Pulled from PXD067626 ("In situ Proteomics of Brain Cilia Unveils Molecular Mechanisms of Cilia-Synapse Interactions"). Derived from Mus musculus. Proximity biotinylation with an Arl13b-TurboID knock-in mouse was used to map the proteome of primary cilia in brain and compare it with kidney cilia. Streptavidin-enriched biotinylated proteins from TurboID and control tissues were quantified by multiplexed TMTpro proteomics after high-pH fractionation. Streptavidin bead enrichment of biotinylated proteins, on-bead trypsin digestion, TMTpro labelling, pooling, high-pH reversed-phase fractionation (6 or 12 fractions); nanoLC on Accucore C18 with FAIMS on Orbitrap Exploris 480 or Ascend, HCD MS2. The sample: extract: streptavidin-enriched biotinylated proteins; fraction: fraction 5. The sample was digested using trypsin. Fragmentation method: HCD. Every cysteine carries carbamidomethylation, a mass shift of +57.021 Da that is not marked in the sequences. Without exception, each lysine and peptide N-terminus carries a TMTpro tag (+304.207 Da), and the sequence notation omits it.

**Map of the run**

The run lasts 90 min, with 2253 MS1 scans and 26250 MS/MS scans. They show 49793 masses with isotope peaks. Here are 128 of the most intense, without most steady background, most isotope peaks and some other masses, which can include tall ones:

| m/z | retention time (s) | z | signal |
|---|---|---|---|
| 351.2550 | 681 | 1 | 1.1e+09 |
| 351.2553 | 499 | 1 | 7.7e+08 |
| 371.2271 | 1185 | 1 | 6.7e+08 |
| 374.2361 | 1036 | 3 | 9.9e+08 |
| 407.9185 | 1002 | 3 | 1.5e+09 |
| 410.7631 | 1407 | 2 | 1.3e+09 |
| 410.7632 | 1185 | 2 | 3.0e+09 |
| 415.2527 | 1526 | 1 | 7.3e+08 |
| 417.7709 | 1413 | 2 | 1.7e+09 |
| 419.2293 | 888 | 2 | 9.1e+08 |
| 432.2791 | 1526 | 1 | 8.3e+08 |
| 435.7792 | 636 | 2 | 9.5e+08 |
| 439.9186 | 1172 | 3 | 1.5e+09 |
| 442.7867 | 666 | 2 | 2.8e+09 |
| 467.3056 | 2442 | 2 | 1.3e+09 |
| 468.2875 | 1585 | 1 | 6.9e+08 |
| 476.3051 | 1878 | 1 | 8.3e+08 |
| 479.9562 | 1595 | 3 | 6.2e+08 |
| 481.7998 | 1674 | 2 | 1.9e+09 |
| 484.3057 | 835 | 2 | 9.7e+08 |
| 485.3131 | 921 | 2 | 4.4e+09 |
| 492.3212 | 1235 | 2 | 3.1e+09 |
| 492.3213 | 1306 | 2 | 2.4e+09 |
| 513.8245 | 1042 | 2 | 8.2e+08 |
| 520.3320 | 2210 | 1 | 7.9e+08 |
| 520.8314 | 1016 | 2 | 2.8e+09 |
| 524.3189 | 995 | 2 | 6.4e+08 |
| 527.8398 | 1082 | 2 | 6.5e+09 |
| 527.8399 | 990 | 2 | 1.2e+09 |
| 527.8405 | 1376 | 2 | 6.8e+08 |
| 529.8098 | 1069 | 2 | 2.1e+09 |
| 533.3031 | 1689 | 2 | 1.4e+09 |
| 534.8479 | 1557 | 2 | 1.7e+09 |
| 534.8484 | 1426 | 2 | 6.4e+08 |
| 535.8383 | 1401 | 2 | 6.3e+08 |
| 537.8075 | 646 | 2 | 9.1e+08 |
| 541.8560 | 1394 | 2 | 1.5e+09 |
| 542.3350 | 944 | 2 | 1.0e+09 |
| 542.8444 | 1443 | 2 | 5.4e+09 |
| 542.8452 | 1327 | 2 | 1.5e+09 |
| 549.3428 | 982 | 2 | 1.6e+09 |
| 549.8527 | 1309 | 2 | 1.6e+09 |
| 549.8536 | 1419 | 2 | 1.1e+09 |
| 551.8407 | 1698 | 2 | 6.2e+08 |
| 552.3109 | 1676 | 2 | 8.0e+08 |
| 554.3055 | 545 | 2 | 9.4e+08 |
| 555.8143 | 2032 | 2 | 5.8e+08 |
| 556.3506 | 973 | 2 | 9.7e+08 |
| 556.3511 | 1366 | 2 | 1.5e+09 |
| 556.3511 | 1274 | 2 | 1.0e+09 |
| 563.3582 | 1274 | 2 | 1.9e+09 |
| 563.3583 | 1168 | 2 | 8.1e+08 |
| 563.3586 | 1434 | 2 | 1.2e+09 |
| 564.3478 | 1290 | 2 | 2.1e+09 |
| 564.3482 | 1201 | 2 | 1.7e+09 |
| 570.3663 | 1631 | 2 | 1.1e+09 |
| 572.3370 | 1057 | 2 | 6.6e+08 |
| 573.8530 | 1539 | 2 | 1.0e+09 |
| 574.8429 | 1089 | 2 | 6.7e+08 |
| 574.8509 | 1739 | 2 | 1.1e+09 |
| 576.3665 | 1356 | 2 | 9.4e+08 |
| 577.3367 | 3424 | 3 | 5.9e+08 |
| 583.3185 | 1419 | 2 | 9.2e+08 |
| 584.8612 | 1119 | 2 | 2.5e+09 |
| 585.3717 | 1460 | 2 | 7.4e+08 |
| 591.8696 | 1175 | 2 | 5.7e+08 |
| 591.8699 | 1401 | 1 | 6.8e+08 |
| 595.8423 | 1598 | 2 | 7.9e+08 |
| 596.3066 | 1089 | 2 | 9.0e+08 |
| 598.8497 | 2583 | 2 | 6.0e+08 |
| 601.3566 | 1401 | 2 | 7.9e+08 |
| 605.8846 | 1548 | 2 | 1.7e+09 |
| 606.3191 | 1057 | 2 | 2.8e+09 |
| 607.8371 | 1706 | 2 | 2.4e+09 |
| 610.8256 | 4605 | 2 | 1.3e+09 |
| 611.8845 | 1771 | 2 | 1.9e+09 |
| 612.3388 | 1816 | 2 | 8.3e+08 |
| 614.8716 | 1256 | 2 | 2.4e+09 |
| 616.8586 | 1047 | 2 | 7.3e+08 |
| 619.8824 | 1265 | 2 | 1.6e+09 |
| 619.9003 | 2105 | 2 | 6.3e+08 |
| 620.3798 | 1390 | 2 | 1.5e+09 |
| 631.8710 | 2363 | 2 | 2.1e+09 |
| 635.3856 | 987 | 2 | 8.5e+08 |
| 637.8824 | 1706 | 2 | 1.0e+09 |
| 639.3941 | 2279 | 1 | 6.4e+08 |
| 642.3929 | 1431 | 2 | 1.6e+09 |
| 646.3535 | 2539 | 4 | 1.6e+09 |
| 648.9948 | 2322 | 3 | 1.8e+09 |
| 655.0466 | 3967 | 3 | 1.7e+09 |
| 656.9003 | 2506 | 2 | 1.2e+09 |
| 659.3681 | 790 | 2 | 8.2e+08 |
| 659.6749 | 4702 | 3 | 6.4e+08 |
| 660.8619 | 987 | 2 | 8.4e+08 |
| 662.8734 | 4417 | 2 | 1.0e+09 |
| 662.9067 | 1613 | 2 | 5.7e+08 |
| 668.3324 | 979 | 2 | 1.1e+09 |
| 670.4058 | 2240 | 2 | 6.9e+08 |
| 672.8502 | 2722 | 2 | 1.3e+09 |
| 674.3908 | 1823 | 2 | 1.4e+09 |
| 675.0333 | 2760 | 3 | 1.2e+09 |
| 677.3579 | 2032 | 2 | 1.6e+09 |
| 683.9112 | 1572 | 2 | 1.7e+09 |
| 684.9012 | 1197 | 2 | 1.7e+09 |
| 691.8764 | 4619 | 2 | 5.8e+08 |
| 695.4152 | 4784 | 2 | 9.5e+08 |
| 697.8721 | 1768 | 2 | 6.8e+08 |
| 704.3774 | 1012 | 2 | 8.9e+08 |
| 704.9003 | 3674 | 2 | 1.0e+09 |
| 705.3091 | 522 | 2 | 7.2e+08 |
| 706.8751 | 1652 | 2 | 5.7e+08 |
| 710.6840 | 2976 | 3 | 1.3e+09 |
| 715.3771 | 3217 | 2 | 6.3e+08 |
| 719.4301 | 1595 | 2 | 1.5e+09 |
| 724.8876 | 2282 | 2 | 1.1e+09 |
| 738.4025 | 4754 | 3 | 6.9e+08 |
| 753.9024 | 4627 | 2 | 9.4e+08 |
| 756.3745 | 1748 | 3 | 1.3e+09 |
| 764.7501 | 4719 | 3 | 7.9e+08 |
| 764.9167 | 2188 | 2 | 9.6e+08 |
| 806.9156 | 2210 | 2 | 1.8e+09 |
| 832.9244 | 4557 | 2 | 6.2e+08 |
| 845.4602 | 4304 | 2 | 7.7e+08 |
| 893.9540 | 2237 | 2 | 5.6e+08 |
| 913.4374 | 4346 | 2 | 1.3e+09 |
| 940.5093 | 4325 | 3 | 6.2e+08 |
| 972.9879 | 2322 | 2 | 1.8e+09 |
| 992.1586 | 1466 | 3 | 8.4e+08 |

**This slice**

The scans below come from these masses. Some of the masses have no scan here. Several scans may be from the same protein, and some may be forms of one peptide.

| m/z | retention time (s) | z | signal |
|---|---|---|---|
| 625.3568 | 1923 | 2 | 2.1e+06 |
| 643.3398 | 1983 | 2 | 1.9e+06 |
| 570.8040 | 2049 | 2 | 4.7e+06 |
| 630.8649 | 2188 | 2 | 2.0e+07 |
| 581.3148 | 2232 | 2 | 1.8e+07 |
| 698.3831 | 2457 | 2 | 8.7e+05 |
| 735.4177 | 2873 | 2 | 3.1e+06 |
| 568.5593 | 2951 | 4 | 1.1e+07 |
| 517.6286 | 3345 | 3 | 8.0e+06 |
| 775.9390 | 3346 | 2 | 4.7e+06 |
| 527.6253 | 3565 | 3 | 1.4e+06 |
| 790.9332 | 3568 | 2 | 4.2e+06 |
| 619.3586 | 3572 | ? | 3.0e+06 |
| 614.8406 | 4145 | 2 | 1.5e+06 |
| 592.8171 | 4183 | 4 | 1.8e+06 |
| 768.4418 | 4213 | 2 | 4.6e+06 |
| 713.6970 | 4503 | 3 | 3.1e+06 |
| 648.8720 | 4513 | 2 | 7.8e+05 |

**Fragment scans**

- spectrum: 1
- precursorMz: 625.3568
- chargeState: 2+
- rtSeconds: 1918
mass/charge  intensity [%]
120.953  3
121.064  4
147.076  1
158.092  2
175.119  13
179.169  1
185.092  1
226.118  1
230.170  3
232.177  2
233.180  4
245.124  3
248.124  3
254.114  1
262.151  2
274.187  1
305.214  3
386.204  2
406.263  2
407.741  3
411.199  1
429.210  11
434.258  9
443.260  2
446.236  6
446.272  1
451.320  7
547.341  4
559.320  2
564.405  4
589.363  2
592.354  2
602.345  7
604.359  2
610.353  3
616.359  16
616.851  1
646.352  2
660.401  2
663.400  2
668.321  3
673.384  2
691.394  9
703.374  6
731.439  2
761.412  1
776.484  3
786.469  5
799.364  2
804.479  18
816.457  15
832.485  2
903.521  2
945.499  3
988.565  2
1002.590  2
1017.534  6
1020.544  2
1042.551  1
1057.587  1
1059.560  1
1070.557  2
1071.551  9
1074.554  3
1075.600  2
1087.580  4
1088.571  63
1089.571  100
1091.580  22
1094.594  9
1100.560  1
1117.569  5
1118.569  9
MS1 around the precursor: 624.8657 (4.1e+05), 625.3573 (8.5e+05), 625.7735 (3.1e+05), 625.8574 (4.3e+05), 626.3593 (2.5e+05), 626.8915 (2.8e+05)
Possible identities:
- ELGSLPSSR - confident
Protein: Cullin-9 (Cul9, Q80TT8)
Explained peaks:
y1-17 158.092
y1 175.119
y2-17 245.124
y2 262.151
cleaved tag 305.214
a1 406.263
y4-17 429.210
b1 434.258
y4 446.236
b2 547.341
y5 559.320
b3 604.359
y6 646.352
a4 663.400
b4-18 673.384
b4 691.394
y7 703.374
a5 776.484
b5-18 786.469
b5 804.479
y8 816.457
b7 988.565
b8-18 1057.587
b8 1075.600

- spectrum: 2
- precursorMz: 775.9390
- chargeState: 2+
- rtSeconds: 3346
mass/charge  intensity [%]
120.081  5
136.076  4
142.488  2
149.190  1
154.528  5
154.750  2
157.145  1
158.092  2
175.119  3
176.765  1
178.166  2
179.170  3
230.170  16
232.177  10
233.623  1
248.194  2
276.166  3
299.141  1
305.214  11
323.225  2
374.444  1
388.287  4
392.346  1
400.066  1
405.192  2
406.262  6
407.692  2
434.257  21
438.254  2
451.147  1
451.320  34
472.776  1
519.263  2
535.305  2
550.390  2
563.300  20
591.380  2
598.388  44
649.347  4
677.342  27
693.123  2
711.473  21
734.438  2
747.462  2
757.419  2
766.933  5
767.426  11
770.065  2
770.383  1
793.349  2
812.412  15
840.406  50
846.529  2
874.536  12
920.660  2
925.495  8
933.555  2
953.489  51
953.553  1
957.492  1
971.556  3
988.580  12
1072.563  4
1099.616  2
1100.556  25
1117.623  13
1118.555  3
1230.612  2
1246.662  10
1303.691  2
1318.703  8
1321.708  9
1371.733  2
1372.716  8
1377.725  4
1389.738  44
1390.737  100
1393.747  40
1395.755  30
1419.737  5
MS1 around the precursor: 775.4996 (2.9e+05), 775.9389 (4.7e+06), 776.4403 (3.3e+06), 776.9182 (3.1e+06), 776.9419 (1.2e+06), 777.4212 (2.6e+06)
Possible identities:
- EENYIFK - confident
Protein: Methionine--tRNA ligase, mitochondrial (Mars2, Q499X9)
Explained peaks:
imm F 120.081
imm Y 136.076
cleaved tag 305.214
a1 406.262
b1 434.257
y1 451.320
a2 535.305
b2 563.300
y2 598.388
a3 649.347
b3 677.342
y3 711.473
precursor-18^2 766.933
precursor-17^2 767.426
a4 812.412
b4 840.406
y4 874.536
a5 925.495
b5 953.489
y5-17 971.556
y5 988.580
a6 1072.563
y6-18 1099.616
b6 1100.556
y6 1117.623

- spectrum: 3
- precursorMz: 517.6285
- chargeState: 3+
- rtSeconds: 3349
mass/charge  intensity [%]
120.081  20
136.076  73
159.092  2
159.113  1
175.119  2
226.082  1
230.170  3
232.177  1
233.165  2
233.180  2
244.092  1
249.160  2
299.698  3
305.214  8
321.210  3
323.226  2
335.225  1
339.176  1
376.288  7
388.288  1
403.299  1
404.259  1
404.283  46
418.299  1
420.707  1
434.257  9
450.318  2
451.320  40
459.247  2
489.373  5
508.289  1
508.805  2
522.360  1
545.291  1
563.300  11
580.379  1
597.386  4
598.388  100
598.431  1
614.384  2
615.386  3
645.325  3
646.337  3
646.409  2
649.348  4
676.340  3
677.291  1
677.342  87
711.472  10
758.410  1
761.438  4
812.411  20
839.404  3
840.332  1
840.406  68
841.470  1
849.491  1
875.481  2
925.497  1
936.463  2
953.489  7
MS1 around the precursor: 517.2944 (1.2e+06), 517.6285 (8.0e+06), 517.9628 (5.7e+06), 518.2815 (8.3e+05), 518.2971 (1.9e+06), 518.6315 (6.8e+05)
Same neutral mass as scan 2, in a different charge state and at about the same time. Recurring here: scan 2's b1, b2, b3, b4, b5, y1, y2 and y3.
Possible identities:
- EENYIFK - confident
Protein: Methionine--tRNA ligase, mitochondrial (Mars2, Q499X9)
Explained peaks:
imm F 120.081
imm Y 136.076
int(EN-18) 226.082
int(EN) 244.092
y2^2 299.698
cleaved tag 305.214
b1 434.257
y1 451.320
b2-18 545.291
b2 563.300
y2-18 580.379
y2 598.388
a3 649.348
b3 677.342
y3 711.472
a4 812.411
b4 840.406
a5 925.497
b5-17 936.463
b5 953.489

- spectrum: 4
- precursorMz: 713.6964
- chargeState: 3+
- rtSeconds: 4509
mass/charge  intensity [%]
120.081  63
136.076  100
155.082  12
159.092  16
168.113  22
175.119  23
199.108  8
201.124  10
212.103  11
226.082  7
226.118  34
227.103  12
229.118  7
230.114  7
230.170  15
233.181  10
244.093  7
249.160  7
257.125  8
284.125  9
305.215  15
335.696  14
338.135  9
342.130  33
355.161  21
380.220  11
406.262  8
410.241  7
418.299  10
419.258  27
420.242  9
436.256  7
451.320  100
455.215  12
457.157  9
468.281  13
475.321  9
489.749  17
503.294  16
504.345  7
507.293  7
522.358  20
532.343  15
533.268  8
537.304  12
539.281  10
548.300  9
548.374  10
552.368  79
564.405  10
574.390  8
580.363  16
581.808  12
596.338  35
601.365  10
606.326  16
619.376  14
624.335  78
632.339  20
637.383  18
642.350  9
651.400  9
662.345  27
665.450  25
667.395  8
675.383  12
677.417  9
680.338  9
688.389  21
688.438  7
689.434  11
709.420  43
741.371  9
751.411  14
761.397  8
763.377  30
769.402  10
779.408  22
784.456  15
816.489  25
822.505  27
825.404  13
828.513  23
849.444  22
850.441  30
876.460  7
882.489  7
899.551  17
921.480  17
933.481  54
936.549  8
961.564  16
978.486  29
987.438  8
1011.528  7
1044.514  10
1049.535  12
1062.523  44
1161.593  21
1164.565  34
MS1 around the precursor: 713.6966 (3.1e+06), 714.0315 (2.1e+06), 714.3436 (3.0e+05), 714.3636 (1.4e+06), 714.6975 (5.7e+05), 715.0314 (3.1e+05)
Possible identities:
- TMSPQEVEGLMEQTVR - confident
Protein: Cullin-9 (Cul9, Q80TT8)
Explained peaks:
y1 175.119
cleaved tag 305.215
int(PQE) 355.161
b1 406.262
y4 503.294
b2 537.304
a3 596.338
b3-18 606.326
b3 624.335
y5 632.339
y6 763.377
b5 849.444
y7 876.460
y8 933.481
b6 978.486
y9-18 1044.514
y9 1062.523
y10 1161.593

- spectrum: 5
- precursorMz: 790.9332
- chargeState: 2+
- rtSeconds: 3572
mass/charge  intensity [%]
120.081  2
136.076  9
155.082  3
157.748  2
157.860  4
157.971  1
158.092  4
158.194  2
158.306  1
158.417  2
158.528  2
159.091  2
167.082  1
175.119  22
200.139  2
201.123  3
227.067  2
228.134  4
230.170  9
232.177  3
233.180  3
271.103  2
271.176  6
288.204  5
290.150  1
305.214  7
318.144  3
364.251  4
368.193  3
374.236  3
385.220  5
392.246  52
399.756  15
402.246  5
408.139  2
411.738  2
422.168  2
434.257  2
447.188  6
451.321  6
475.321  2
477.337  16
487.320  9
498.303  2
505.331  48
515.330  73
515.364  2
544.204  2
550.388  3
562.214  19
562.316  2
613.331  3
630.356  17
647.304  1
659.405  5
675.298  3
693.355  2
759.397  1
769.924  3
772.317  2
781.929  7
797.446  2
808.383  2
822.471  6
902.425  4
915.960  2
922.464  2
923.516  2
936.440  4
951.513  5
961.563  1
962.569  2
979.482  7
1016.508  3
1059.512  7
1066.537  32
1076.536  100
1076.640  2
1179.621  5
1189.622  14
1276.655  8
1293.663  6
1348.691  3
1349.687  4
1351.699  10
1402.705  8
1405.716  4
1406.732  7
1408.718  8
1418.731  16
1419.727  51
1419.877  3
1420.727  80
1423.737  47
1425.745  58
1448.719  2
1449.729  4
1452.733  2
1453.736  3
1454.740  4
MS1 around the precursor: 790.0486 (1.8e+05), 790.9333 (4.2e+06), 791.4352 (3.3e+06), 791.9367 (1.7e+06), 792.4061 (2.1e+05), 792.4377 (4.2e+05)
Possible identities:
- SIPGYEDINLR - confident
Protein: Biotin--protein ligase (Hlcs, Q920N2)
Explained peaks:
imm Y 136.076
int(PG) 155.082
y1-17 158.092
y1 175.119
int(IN-28) 200.139
int(IN) 228.134
y2-17 271.176
y2 288.204
cleaved tag 305.214
int(PGY) 318.144
a1 364.251
y3-17 385.220
b1 392.246
y3 402.246
int(YED) 408.139
int(PGYE) 447.188
a2 477.337
b2-18 487.320
y4-17 498.303
b2 505.331
y4 515.330
int(PGYED) 562.214
y5-17 613.331
y5 630.356
b4 659.405
int(PGYEDI) 675.298
y6 759.397
precursor-18^2 781.929
b5 822.471
y7 922.464
a6 923.516
b6 951.513
y8 979.482
y9-17 1059.512
b7 1066.537
y9 1076.536
b8 1179.621
y10 1189.622
b9 1293.663

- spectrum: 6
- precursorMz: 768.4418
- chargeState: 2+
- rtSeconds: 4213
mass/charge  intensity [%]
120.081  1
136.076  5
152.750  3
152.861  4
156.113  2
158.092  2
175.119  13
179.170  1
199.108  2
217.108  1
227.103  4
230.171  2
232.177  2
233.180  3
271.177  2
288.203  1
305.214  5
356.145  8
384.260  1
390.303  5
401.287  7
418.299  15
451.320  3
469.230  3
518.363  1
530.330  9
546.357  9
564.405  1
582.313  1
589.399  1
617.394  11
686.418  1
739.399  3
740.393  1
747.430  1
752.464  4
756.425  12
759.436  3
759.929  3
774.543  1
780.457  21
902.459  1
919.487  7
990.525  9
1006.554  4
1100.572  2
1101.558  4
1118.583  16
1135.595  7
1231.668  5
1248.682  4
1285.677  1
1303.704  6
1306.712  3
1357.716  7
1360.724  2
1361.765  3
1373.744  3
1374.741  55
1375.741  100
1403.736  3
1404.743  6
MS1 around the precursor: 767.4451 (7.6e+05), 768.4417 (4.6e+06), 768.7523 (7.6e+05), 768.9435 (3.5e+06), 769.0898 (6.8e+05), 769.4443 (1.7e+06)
Possible identities:
- LQAYPEELLR - confident
Protein: Cullin-9 (Cul9, Q80TT8)
Explained peaks:
imm Y 136.076
y1-17 158.092
y1 175.119
int(PE-28) 199.108
int(PE) 227.103
y2-17 271.177
y2 288.203
cleaved tag 305.214
int(PEE) 356.145
y3-17 384.260
a1 390.303
y3 401.287
b1 418.299
int(PEEL) 469.230
a2 518.363
y4 530.330
b2 546.357
int(PEELL) 582.313
a3 589.399
b3 617.394
y6-17 739.399
a4 752.464
y6 756.425
precursor-18^2 759.436
precursor-17^2 759.929
b4 780.457
y7-17 902.459
y7 919.487
y8 990.525
b6 1006.554
y9-18 1100.572
y9-17 1101.558
y9 1118.583
b7 1135.595
b8 1248.682
b9 1361.765

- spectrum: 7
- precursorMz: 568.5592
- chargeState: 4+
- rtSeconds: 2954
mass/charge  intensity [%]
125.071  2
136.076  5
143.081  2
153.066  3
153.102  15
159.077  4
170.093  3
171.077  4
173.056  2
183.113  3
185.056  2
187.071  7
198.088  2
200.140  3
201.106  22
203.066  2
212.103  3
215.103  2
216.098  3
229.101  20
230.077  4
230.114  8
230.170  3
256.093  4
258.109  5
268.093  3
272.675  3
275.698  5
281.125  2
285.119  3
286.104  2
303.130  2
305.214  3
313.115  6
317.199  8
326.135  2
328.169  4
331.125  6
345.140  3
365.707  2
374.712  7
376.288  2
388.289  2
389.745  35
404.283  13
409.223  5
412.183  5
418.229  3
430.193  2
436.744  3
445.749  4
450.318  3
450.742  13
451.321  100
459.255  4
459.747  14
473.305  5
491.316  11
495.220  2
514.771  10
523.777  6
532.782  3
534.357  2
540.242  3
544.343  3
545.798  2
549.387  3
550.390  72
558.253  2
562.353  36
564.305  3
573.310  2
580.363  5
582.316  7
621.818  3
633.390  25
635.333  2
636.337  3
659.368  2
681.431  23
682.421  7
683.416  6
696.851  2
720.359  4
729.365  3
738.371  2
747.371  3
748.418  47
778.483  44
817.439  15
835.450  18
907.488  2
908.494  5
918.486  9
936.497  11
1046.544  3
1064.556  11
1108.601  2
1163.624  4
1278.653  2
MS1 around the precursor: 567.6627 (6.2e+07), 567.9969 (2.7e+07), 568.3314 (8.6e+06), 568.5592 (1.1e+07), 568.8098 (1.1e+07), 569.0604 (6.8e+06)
Possible identities:
- VSAADSTQVDGGTPMVK - confident
Protein: Band 4.1-like protein 1 (Epb41l1, Q9Z2H5)
Explained peaks:
int(AA) 143.081
int(SA) 159.077
int(DG) 173.056
int(DS-18) 185.056
int(AD) 187.071
int(GGT-18) 198.088
int(PM-28) 201.106
int(DS) 203.066
int(TQ-18) 212.103
int(VD) 215.103
int(GGT) 216.098
int(PM) 229.101
int(DGG) 230.077
int(TQ) 230.114
int(AAD) 258.109
y2^2 275.698
cleaved tag 305.214
int(PMV) 328.169
int(DGGT) 331.125
int(SAAD) 345.140
a1 376.288
y4^2 389.745
b1 404.283
y1 451.321
b2-18 473.305
b2 491.316
a3 534.357
b3-18 544.343
y8-18^2 545.798
y2 550.390
b3 562.353
precursor-17^4 564.305
b4 633.390
y10-18^2 659.368
y3 681.431
b5 748.418
y4 778.483
b6-18 817.439
b6 835.450
b7-18 918.486
b7 936.497
b8-18 1046.544
b8 1064.556
y8 1108.601
b9 1163.624
b10 1278.653

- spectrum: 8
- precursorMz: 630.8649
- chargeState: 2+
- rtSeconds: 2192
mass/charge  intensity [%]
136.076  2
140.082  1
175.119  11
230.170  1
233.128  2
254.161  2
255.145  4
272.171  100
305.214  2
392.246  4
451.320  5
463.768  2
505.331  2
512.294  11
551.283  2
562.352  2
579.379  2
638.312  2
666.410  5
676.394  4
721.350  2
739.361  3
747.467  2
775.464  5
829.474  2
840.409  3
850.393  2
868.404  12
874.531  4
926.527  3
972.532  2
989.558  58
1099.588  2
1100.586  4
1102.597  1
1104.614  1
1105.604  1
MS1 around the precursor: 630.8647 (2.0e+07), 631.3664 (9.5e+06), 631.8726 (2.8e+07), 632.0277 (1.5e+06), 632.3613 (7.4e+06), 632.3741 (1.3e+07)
Possible identities:
- SLGNVVDPR - confident
Protein: Methionine--tRNA ligase, mitochondrial (Mars2, Q499X9)
Explained peaks:
y1 175.119
y2-18 254.161
y2-17 255.145
y2 272.171
cleaved tag 305.214
b1 392.246
b2 505.331
b3 562.352
b4 676.394
a5 747.467
b5 775.464
b6 874.531
b7-17 972.532
b7 989.558

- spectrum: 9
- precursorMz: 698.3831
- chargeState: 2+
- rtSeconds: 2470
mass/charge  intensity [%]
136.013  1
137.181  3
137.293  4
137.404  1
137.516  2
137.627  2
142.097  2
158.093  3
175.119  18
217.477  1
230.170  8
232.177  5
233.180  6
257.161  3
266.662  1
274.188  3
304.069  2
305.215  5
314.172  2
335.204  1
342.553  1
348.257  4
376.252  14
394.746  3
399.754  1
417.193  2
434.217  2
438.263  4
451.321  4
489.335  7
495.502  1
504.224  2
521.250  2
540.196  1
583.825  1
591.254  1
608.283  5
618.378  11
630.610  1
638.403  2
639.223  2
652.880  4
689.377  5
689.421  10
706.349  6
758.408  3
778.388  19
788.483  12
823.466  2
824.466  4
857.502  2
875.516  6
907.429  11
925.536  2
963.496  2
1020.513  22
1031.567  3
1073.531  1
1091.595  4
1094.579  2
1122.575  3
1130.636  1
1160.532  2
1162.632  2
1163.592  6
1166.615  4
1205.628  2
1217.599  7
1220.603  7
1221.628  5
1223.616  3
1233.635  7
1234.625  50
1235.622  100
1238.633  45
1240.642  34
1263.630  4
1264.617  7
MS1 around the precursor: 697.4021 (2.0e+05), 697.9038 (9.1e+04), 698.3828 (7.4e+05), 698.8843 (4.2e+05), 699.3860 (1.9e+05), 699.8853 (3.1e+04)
Possible identities:
- ALEAVSSCVR - confident
Protein: Methionine--tRNA ligase, mitochondrial (Mars2, Q499X9)
Explained peaks:
y1-17 158.093
y1 175.119
y2-17 257.161
y2 274.188
cleaved tag 305.215
int(LEA) 314.172
a1 348.257
b1 376.252
y3-17 417.193
y3 434.217
b2 489.335
y4-17 504.224
y4 521.250
y5-17 591.254
y5 608.283
b3 618.378
precursor-18^2 689.377
b4 689.421
y7 778.388
b5 788.483
b6-18 857.502
b6 875.516
y8 907.429
y9 1020.513
a8 1094.579
b8 1122.575

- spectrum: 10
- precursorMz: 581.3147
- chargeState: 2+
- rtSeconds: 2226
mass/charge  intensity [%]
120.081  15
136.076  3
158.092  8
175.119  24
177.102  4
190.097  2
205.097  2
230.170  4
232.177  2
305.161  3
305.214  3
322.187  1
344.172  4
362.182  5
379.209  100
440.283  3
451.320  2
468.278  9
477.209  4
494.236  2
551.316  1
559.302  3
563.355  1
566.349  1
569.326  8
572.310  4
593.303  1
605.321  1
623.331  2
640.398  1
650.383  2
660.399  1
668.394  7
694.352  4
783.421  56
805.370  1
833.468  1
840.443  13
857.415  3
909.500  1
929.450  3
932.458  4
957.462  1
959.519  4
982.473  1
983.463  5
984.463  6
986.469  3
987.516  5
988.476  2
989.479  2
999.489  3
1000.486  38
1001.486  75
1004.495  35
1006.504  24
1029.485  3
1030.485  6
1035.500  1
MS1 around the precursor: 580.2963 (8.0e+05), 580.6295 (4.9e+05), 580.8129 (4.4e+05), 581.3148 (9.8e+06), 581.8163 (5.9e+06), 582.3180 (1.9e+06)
Possible identities:
- YTVDGFR - confident
Protein: Methionine--tRNA ligase, mitochondrial (Mars2, Q499X9)
Explained peaks:
imm F 120.081
imm Y 136.076
y1-17 158.092
y1 175.119
int(GF-28) 177.102
int(GF) 205.097
y2-17 305.161
cleaved tag 305.214
y2 322.187
y3-17 362.182
y3 379.209
a1 440.283
b1 468.278
y4-17 477.209
y4 494.236
b2-18 551.316
b2 569.326
precursor-18^2 572.310
y5 593.303
a3 640.398
b3-18 650.383
b3 668.394
y6 694.352
b4 783.421
b5 840.443
a6 959.519
b6 987.516

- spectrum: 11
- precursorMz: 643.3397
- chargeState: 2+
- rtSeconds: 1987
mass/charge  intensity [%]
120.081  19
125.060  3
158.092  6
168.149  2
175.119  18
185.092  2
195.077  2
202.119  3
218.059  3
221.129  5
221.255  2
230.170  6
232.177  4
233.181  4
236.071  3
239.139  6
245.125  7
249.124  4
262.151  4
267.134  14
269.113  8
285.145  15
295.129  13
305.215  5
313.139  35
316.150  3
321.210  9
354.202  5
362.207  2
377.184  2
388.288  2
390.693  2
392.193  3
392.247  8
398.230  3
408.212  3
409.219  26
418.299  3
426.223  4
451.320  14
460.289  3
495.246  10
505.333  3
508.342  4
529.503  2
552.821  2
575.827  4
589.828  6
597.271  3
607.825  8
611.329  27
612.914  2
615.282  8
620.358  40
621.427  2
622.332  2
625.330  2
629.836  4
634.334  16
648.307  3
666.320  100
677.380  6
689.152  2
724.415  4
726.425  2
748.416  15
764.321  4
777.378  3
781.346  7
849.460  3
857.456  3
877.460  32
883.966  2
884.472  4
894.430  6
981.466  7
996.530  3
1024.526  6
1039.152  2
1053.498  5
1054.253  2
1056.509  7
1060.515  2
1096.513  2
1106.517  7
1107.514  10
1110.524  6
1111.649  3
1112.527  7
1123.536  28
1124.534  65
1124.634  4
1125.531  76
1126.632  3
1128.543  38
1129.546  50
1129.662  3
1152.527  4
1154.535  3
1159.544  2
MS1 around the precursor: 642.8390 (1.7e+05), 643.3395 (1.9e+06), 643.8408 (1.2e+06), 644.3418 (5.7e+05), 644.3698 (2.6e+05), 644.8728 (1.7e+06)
Possible identities:
- SLDGAEFSR - confident
Protein: Band 4.1-like protein 1 (Epb41l1, Q9Z2H5)
Explained peaks:
imm F 120.081
y1-17 158.092
y1 175.119
y2-17 245.125
y2 262.151
cleaved tag 305.215
y3-17 392.193
b1 392.247
y3 409.219
b2 505.333
b3 620.358
precursor-18^2 634.334
y6-18 648.307
y6 666.320
b4 677.380
b5 748.416
y7-17 764.321
y7 781.346
a6 849.460
b6 877.460
y8 894.430
a7 996.530
b7 1024.526

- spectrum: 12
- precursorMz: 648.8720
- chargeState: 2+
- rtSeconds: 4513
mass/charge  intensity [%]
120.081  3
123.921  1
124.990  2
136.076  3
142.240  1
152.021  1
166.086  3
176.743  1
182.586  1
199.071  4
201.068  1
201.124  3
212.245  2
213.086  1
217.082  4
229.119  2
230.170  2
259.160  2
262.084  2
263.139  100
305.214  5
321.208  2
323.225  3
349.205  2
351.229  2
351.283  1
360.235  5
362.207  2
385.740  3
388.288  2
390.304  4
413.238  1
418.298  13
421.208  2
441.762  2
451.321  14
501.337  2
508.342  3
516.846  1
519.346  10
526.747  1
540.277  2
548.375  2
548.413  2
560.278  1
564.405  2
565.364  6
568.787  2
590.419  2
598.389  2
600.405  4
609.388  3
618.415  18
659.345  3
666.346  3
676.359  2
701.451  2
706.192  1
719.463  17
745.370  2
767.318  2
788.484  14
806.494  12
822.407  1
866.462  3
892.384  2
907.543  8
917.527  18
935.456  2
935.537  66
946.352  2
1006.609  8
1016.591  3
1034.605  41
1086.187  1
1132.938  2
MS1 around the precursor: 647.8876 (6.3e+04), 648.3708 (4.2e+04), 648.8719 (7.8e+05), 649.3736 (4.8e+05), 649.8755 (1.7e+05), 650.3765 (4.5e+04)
Possible identities:
- ITVTSEVPF - confident
Protein: Large ribosomal subunit protein eL22 (Rpl22, P67984)
Explained peaks:
imm F 120.081
y1 166.086
int(SE-18) 199.071
int(TV) 201.124
int(SE) 217.082
int(EV) 229.119
y2 263.139
cleaved tag 305.214
y3 362.207
a1 390.304
b1 418.298
b2-18 501.337
b2 519.346
a3 590.419
b3-18 600.405
b3 618.415
b4-18 701.451
b4 719.463
b5-18 788.484
b5 806.494
a6 907.543
b6-18 917.527
b6 935.537
a7 1006.609
b7-18 1016.591
b7 1034.605

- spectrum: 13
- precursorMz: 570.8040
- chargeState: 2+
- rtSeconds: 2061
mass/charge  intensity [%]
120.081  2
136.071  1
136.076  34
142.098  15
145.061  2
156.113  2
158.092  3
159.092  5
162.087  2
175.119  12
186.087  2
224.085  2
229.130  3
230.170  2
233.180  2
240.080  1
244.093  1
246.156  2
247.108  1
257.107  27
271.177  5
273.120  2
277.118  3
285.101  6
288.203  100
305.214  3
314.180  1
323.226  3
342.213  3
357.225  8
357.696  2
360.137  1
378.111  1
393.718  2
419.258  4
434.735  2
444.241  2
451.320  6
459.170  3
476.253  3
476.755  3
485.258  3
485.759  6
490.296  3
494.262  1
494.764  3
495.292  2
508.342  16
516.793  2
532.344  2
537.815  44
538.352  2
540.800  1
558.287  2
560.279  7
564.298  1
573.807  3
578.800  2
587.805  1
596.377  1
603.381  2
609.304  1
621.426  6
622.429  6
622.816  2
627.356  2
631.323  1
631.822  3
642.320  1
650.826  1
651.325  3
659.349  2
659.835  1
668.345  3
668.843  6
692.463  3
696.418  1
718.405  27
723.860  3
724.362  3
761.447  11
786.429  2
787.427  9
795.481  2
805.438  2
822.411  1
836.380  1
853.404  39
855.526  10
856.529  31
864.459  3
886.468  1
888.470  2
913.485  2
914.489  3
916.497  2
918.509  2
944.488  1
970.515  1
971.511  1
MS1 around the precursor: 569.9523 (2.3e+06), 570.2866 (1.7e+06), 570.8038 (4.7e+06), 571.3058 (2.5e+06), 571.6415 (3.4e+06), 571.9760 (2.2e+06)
Possible identities: no peptide assigned

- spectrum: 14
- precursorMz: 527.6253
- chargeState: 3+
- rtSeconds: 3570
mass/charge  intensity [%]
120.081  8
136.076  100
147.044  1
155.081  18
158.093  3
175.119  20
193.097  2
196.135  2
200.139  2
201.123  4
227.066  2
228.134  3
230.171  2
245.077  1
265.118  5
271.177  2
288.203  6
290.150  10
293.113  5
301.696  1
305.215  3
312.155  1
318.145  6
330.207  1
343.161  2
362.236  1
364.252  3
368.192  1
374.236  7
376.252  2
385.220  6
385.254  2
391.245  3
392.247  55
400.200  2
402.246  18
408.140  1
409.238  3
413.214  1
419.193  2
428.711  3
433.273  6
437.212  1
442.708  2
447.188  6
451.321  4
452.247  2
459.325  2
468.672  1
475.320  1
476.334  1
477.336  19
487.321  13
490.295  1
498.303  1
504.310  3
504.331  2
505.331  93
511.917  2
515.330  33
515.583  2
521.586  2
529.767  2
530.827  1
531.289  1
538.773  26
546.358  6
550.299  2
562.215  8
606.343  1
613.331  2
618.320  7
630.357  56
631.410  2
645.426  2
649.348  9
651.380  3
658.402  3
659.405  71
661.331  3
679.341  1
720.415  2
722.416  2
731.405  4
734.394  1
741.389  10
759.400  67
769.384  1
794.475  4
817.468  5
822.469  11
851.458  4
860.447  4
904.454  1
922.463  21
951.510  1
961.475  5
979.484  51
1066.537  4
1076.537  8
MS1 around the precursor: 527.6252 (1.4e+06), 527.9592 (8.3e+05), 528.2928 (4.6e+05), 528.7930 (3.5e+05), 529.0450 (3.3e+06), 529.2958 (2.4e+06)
The same neutral mass as scan 5, at another charge and at about the same time. Shared peaks include that scan's y2, y3, y4, y5, y6, y7, y8 and y9.
Possible identities:
- SIPGYEDINLR - confident
Protein: Biotin--protein ligase (Hlcs, Q920N2)
Explained peaks:
imm Y 136.076
int(PG) 155.081
y1-17 158.093
y1 175.119
int(IN-28) 200.139
int(ED-18) 227.066
int(IN) 228.134
int(ED) 245.077
int(YE-28) 265.118
y2-17 271.177
y2 288.203
int(YE) 293.113
cleaved tag 305.215
int(PGY) 318.145
int(DIN) 343.161
a1 364.252
y3-17 385.220
b1 392.247
y3 402.246
int(YED) 408.140
int(PGYE) 447.188
a2 477.336
b2-18 487.321
y4-17 498.303
b2 505.331
y4 515.330
y9-18^2 529.767
y9^2 538.773
int(PGYED) 562.215
y5-17 613.331
y5 630.357
a4 631.410
b4 659.405
y6-18 741.389
y6 759.400
a5 794.475
b5 822.469
y7-18 904.454
y7 922.463
b6 951.510
y8-18 961.475
y8 979.484
b7 1066.537
y9 1076.537

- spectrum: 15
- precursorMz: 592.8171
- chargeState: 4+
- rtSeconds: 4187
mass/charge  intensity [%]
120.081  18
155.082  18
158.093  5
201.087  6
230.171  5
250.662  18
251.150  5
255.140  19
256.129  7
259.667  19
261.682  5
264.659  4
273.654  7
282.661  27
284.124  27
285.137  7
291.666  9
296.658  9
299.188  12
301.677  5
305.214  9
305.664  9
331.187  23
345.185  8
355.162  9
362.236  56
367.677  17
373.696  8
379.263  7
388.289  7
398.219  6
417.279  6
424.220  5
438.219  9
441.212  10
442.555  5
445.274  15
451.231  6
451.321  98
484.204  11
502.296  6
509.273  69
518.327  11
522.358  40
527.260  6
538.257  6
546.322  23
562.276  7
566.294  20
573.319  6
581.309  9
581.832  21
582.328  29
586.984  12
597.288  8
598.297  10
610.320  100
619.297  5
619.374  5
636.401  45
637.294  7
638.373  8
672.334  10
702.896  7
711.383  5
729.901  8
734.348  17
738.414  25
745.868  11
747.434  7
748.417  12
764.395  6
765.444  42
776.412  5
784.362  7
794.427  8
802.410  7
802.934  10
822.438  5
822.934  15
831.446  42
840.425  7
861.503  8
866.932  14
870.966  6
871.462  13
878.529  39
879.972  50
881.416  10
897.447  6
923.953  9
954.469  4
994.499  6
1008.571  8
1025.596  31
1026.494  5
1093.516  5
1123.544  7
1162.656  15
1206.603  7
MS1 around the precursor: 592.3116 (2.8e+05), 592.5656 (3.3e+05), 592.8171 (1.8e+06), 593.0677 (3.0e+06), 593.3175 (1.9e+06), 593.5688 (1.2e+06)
Possible identities:
- GM(ox)TPGEAEIHFLENAK - confident
Protein: Band 4.1-like protein 1 (Epb41l1, Q9Z2H5)
Explained peaks:
imm F 120.081
int(PG) 155.082
int(EA) 201.087
int(IH) 251.150
int(TPG) 256.129
y2^2 261.682
int(PGE) 284.124
int(HF) 285.137
cleaved tag 305.214
int(PGEA) 355.162
b1 362.236
int(IHF) 398.219
b2-64 445.274
int(AEIH) 451.231
y1 451.321
int(PGEAE) 484.204
b2 509.273
y2 522.358
int(EIHF) 527.260
b3-64 546.322
y7-17^2 573.319
y7^2 581.832
a3 582.328
y13^3 586.984
int(PGEAEI) 597.288
b3 610.320
y3-17 619.374
y3 636.401
y8^2 638.373
b10^2 672.334
y9^2 702.896
y10-17^2 729.901
y10^2 738.414
b11^2 745.868
y4-18 747.434
y4-17 748.417
b5 764.395
y4 765.444
y11-17^2 794.427
b12^2 802.410
y11^2 802.934
y12-18^2 822.438
y12-17^2 822.934
y12^2 831.446
y5-17 861.503
b13^2 866.932
y13-18^2 870.966
y13-17^2 871.462
y5 878.529
y13^2 879.972
b14^2 923.953
y6-17 1008.571
y6 1025.596
b8 1093.516
y7 1162.656
b9 1206.603

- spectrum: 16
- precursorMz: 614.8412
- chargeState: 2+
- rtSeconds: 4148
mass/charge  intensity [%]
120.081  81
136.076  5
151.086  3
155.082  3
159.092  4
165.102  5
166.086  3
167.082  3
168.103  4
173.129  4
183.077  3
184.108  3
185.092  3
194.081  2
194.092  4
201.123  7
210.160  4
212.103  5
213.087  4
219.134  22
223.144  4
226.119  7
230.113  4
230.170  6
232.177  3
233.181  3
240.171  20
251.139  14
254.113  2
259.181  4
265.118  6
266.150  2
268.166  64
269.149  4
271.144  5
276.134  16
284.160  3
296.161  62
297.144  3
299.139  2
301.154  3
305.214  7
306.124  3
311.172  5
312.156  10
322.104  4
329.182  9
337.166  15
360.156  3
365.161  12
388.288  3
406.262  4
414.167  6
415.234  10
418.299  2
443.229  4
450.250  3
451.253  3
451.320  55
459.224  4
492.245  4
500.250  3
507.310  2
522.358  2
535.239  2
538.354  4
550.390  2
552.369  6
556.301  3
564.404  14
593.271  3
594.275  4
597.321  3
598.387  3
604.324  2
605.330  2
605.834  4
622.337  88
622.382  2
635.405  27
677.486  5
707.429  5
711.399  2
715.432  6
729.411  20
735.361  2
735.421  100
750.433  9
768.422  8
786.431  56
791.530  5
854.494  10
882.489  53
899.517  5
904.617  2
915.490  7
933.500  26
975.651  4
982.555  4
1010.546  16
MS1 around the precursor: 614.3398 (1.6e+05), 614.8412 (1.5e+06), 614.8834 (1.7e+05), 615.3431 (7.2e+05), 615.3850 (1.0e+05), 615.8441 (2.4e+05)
Possible identities:
- TTDIFQTV - confident
Protein: Transgelin-3 (Tagln3, Q9R1Q8) (or a close relative)
Explained peaks:
imm F 120.081
y2-18 201.123
y2 219.134
cleaved tag 305.214
y3-18 329.182
b1 406.262
b2 507.310
b3-18 604.324
precursor-18^2 605.834
b3 622.337
a4 707.429
b4 735.421
a5 854.494
b5 882.489
a6 982.555
b6 1010.546

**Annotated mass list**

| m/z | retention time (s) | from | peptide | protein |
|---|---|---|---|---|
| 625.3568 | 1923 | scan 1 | ELGSLPSSR | Cul9 |
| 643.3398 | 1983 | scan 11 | SLDGAEFSR | Epb41l1 |
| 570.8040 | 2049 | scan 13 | no label | - |
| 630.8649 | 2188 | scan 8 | SLGNVVDPR | Mars2 |
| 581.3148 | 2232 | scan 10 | YTVDGFR | Mars2 |
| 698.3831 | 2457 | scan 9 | ALEAVSSCVR | Mars2 |
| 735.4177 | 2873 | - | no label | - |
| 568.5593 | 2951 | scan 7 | VSAADSTQVDGGTPMVK | Epb41l1 |
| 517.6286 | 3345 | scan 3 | EENYIFK | Mars2 |
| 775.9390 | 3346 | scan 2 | EENYIFK | Mars2 |
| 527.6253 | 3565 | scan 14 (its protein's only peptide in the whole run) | SIPGYEDINLR | Hlcs (rests on one peptide) |
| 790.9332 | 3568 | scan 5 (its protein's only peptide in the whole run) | SIPGYEDINLR | Hlcs (rests on one peptide) |
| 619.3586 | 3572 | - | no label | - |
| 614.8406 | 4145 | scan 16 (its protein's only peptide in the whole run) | TTDIFQTV | Tagln3 (or a close relative) (rests on one peptide) |
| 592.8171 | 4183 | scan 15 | GM(ox)TPGEAEIHFLENAK | Epb41l1 |
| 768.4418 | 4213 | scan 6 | LQAYPEELLR | Cul9 |
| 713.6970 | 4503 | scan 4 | TMSPQEVEGLMEQTVR | Cul9 |
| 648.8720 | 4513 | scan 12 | ITVTSEVPF | Rpl22 |

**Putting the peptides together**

- Scans 1, 4 and 6: 3 peptides of Cullin-9 (Cul9, Q80TT8). These scans cover residues 18-27, 581-589 and 2000-2015 of its 2530 residues.
- Scans 2, 3, 8, 9 and 10: 4 peptides of Methionine--tRNA ligase, mitochondrial (Mars2, Q499X9). These scans cover residues 201-207, 344-352, 358-364 and 465-474 of its 586 residues.
- Scans 7, 11 and 15: 3 peptides of Band 4.1-like protein 1 (Epb41l1, Q9Z2H5). These scans cover residues 263-278, 430-438 and 720-736 of its 879 residues.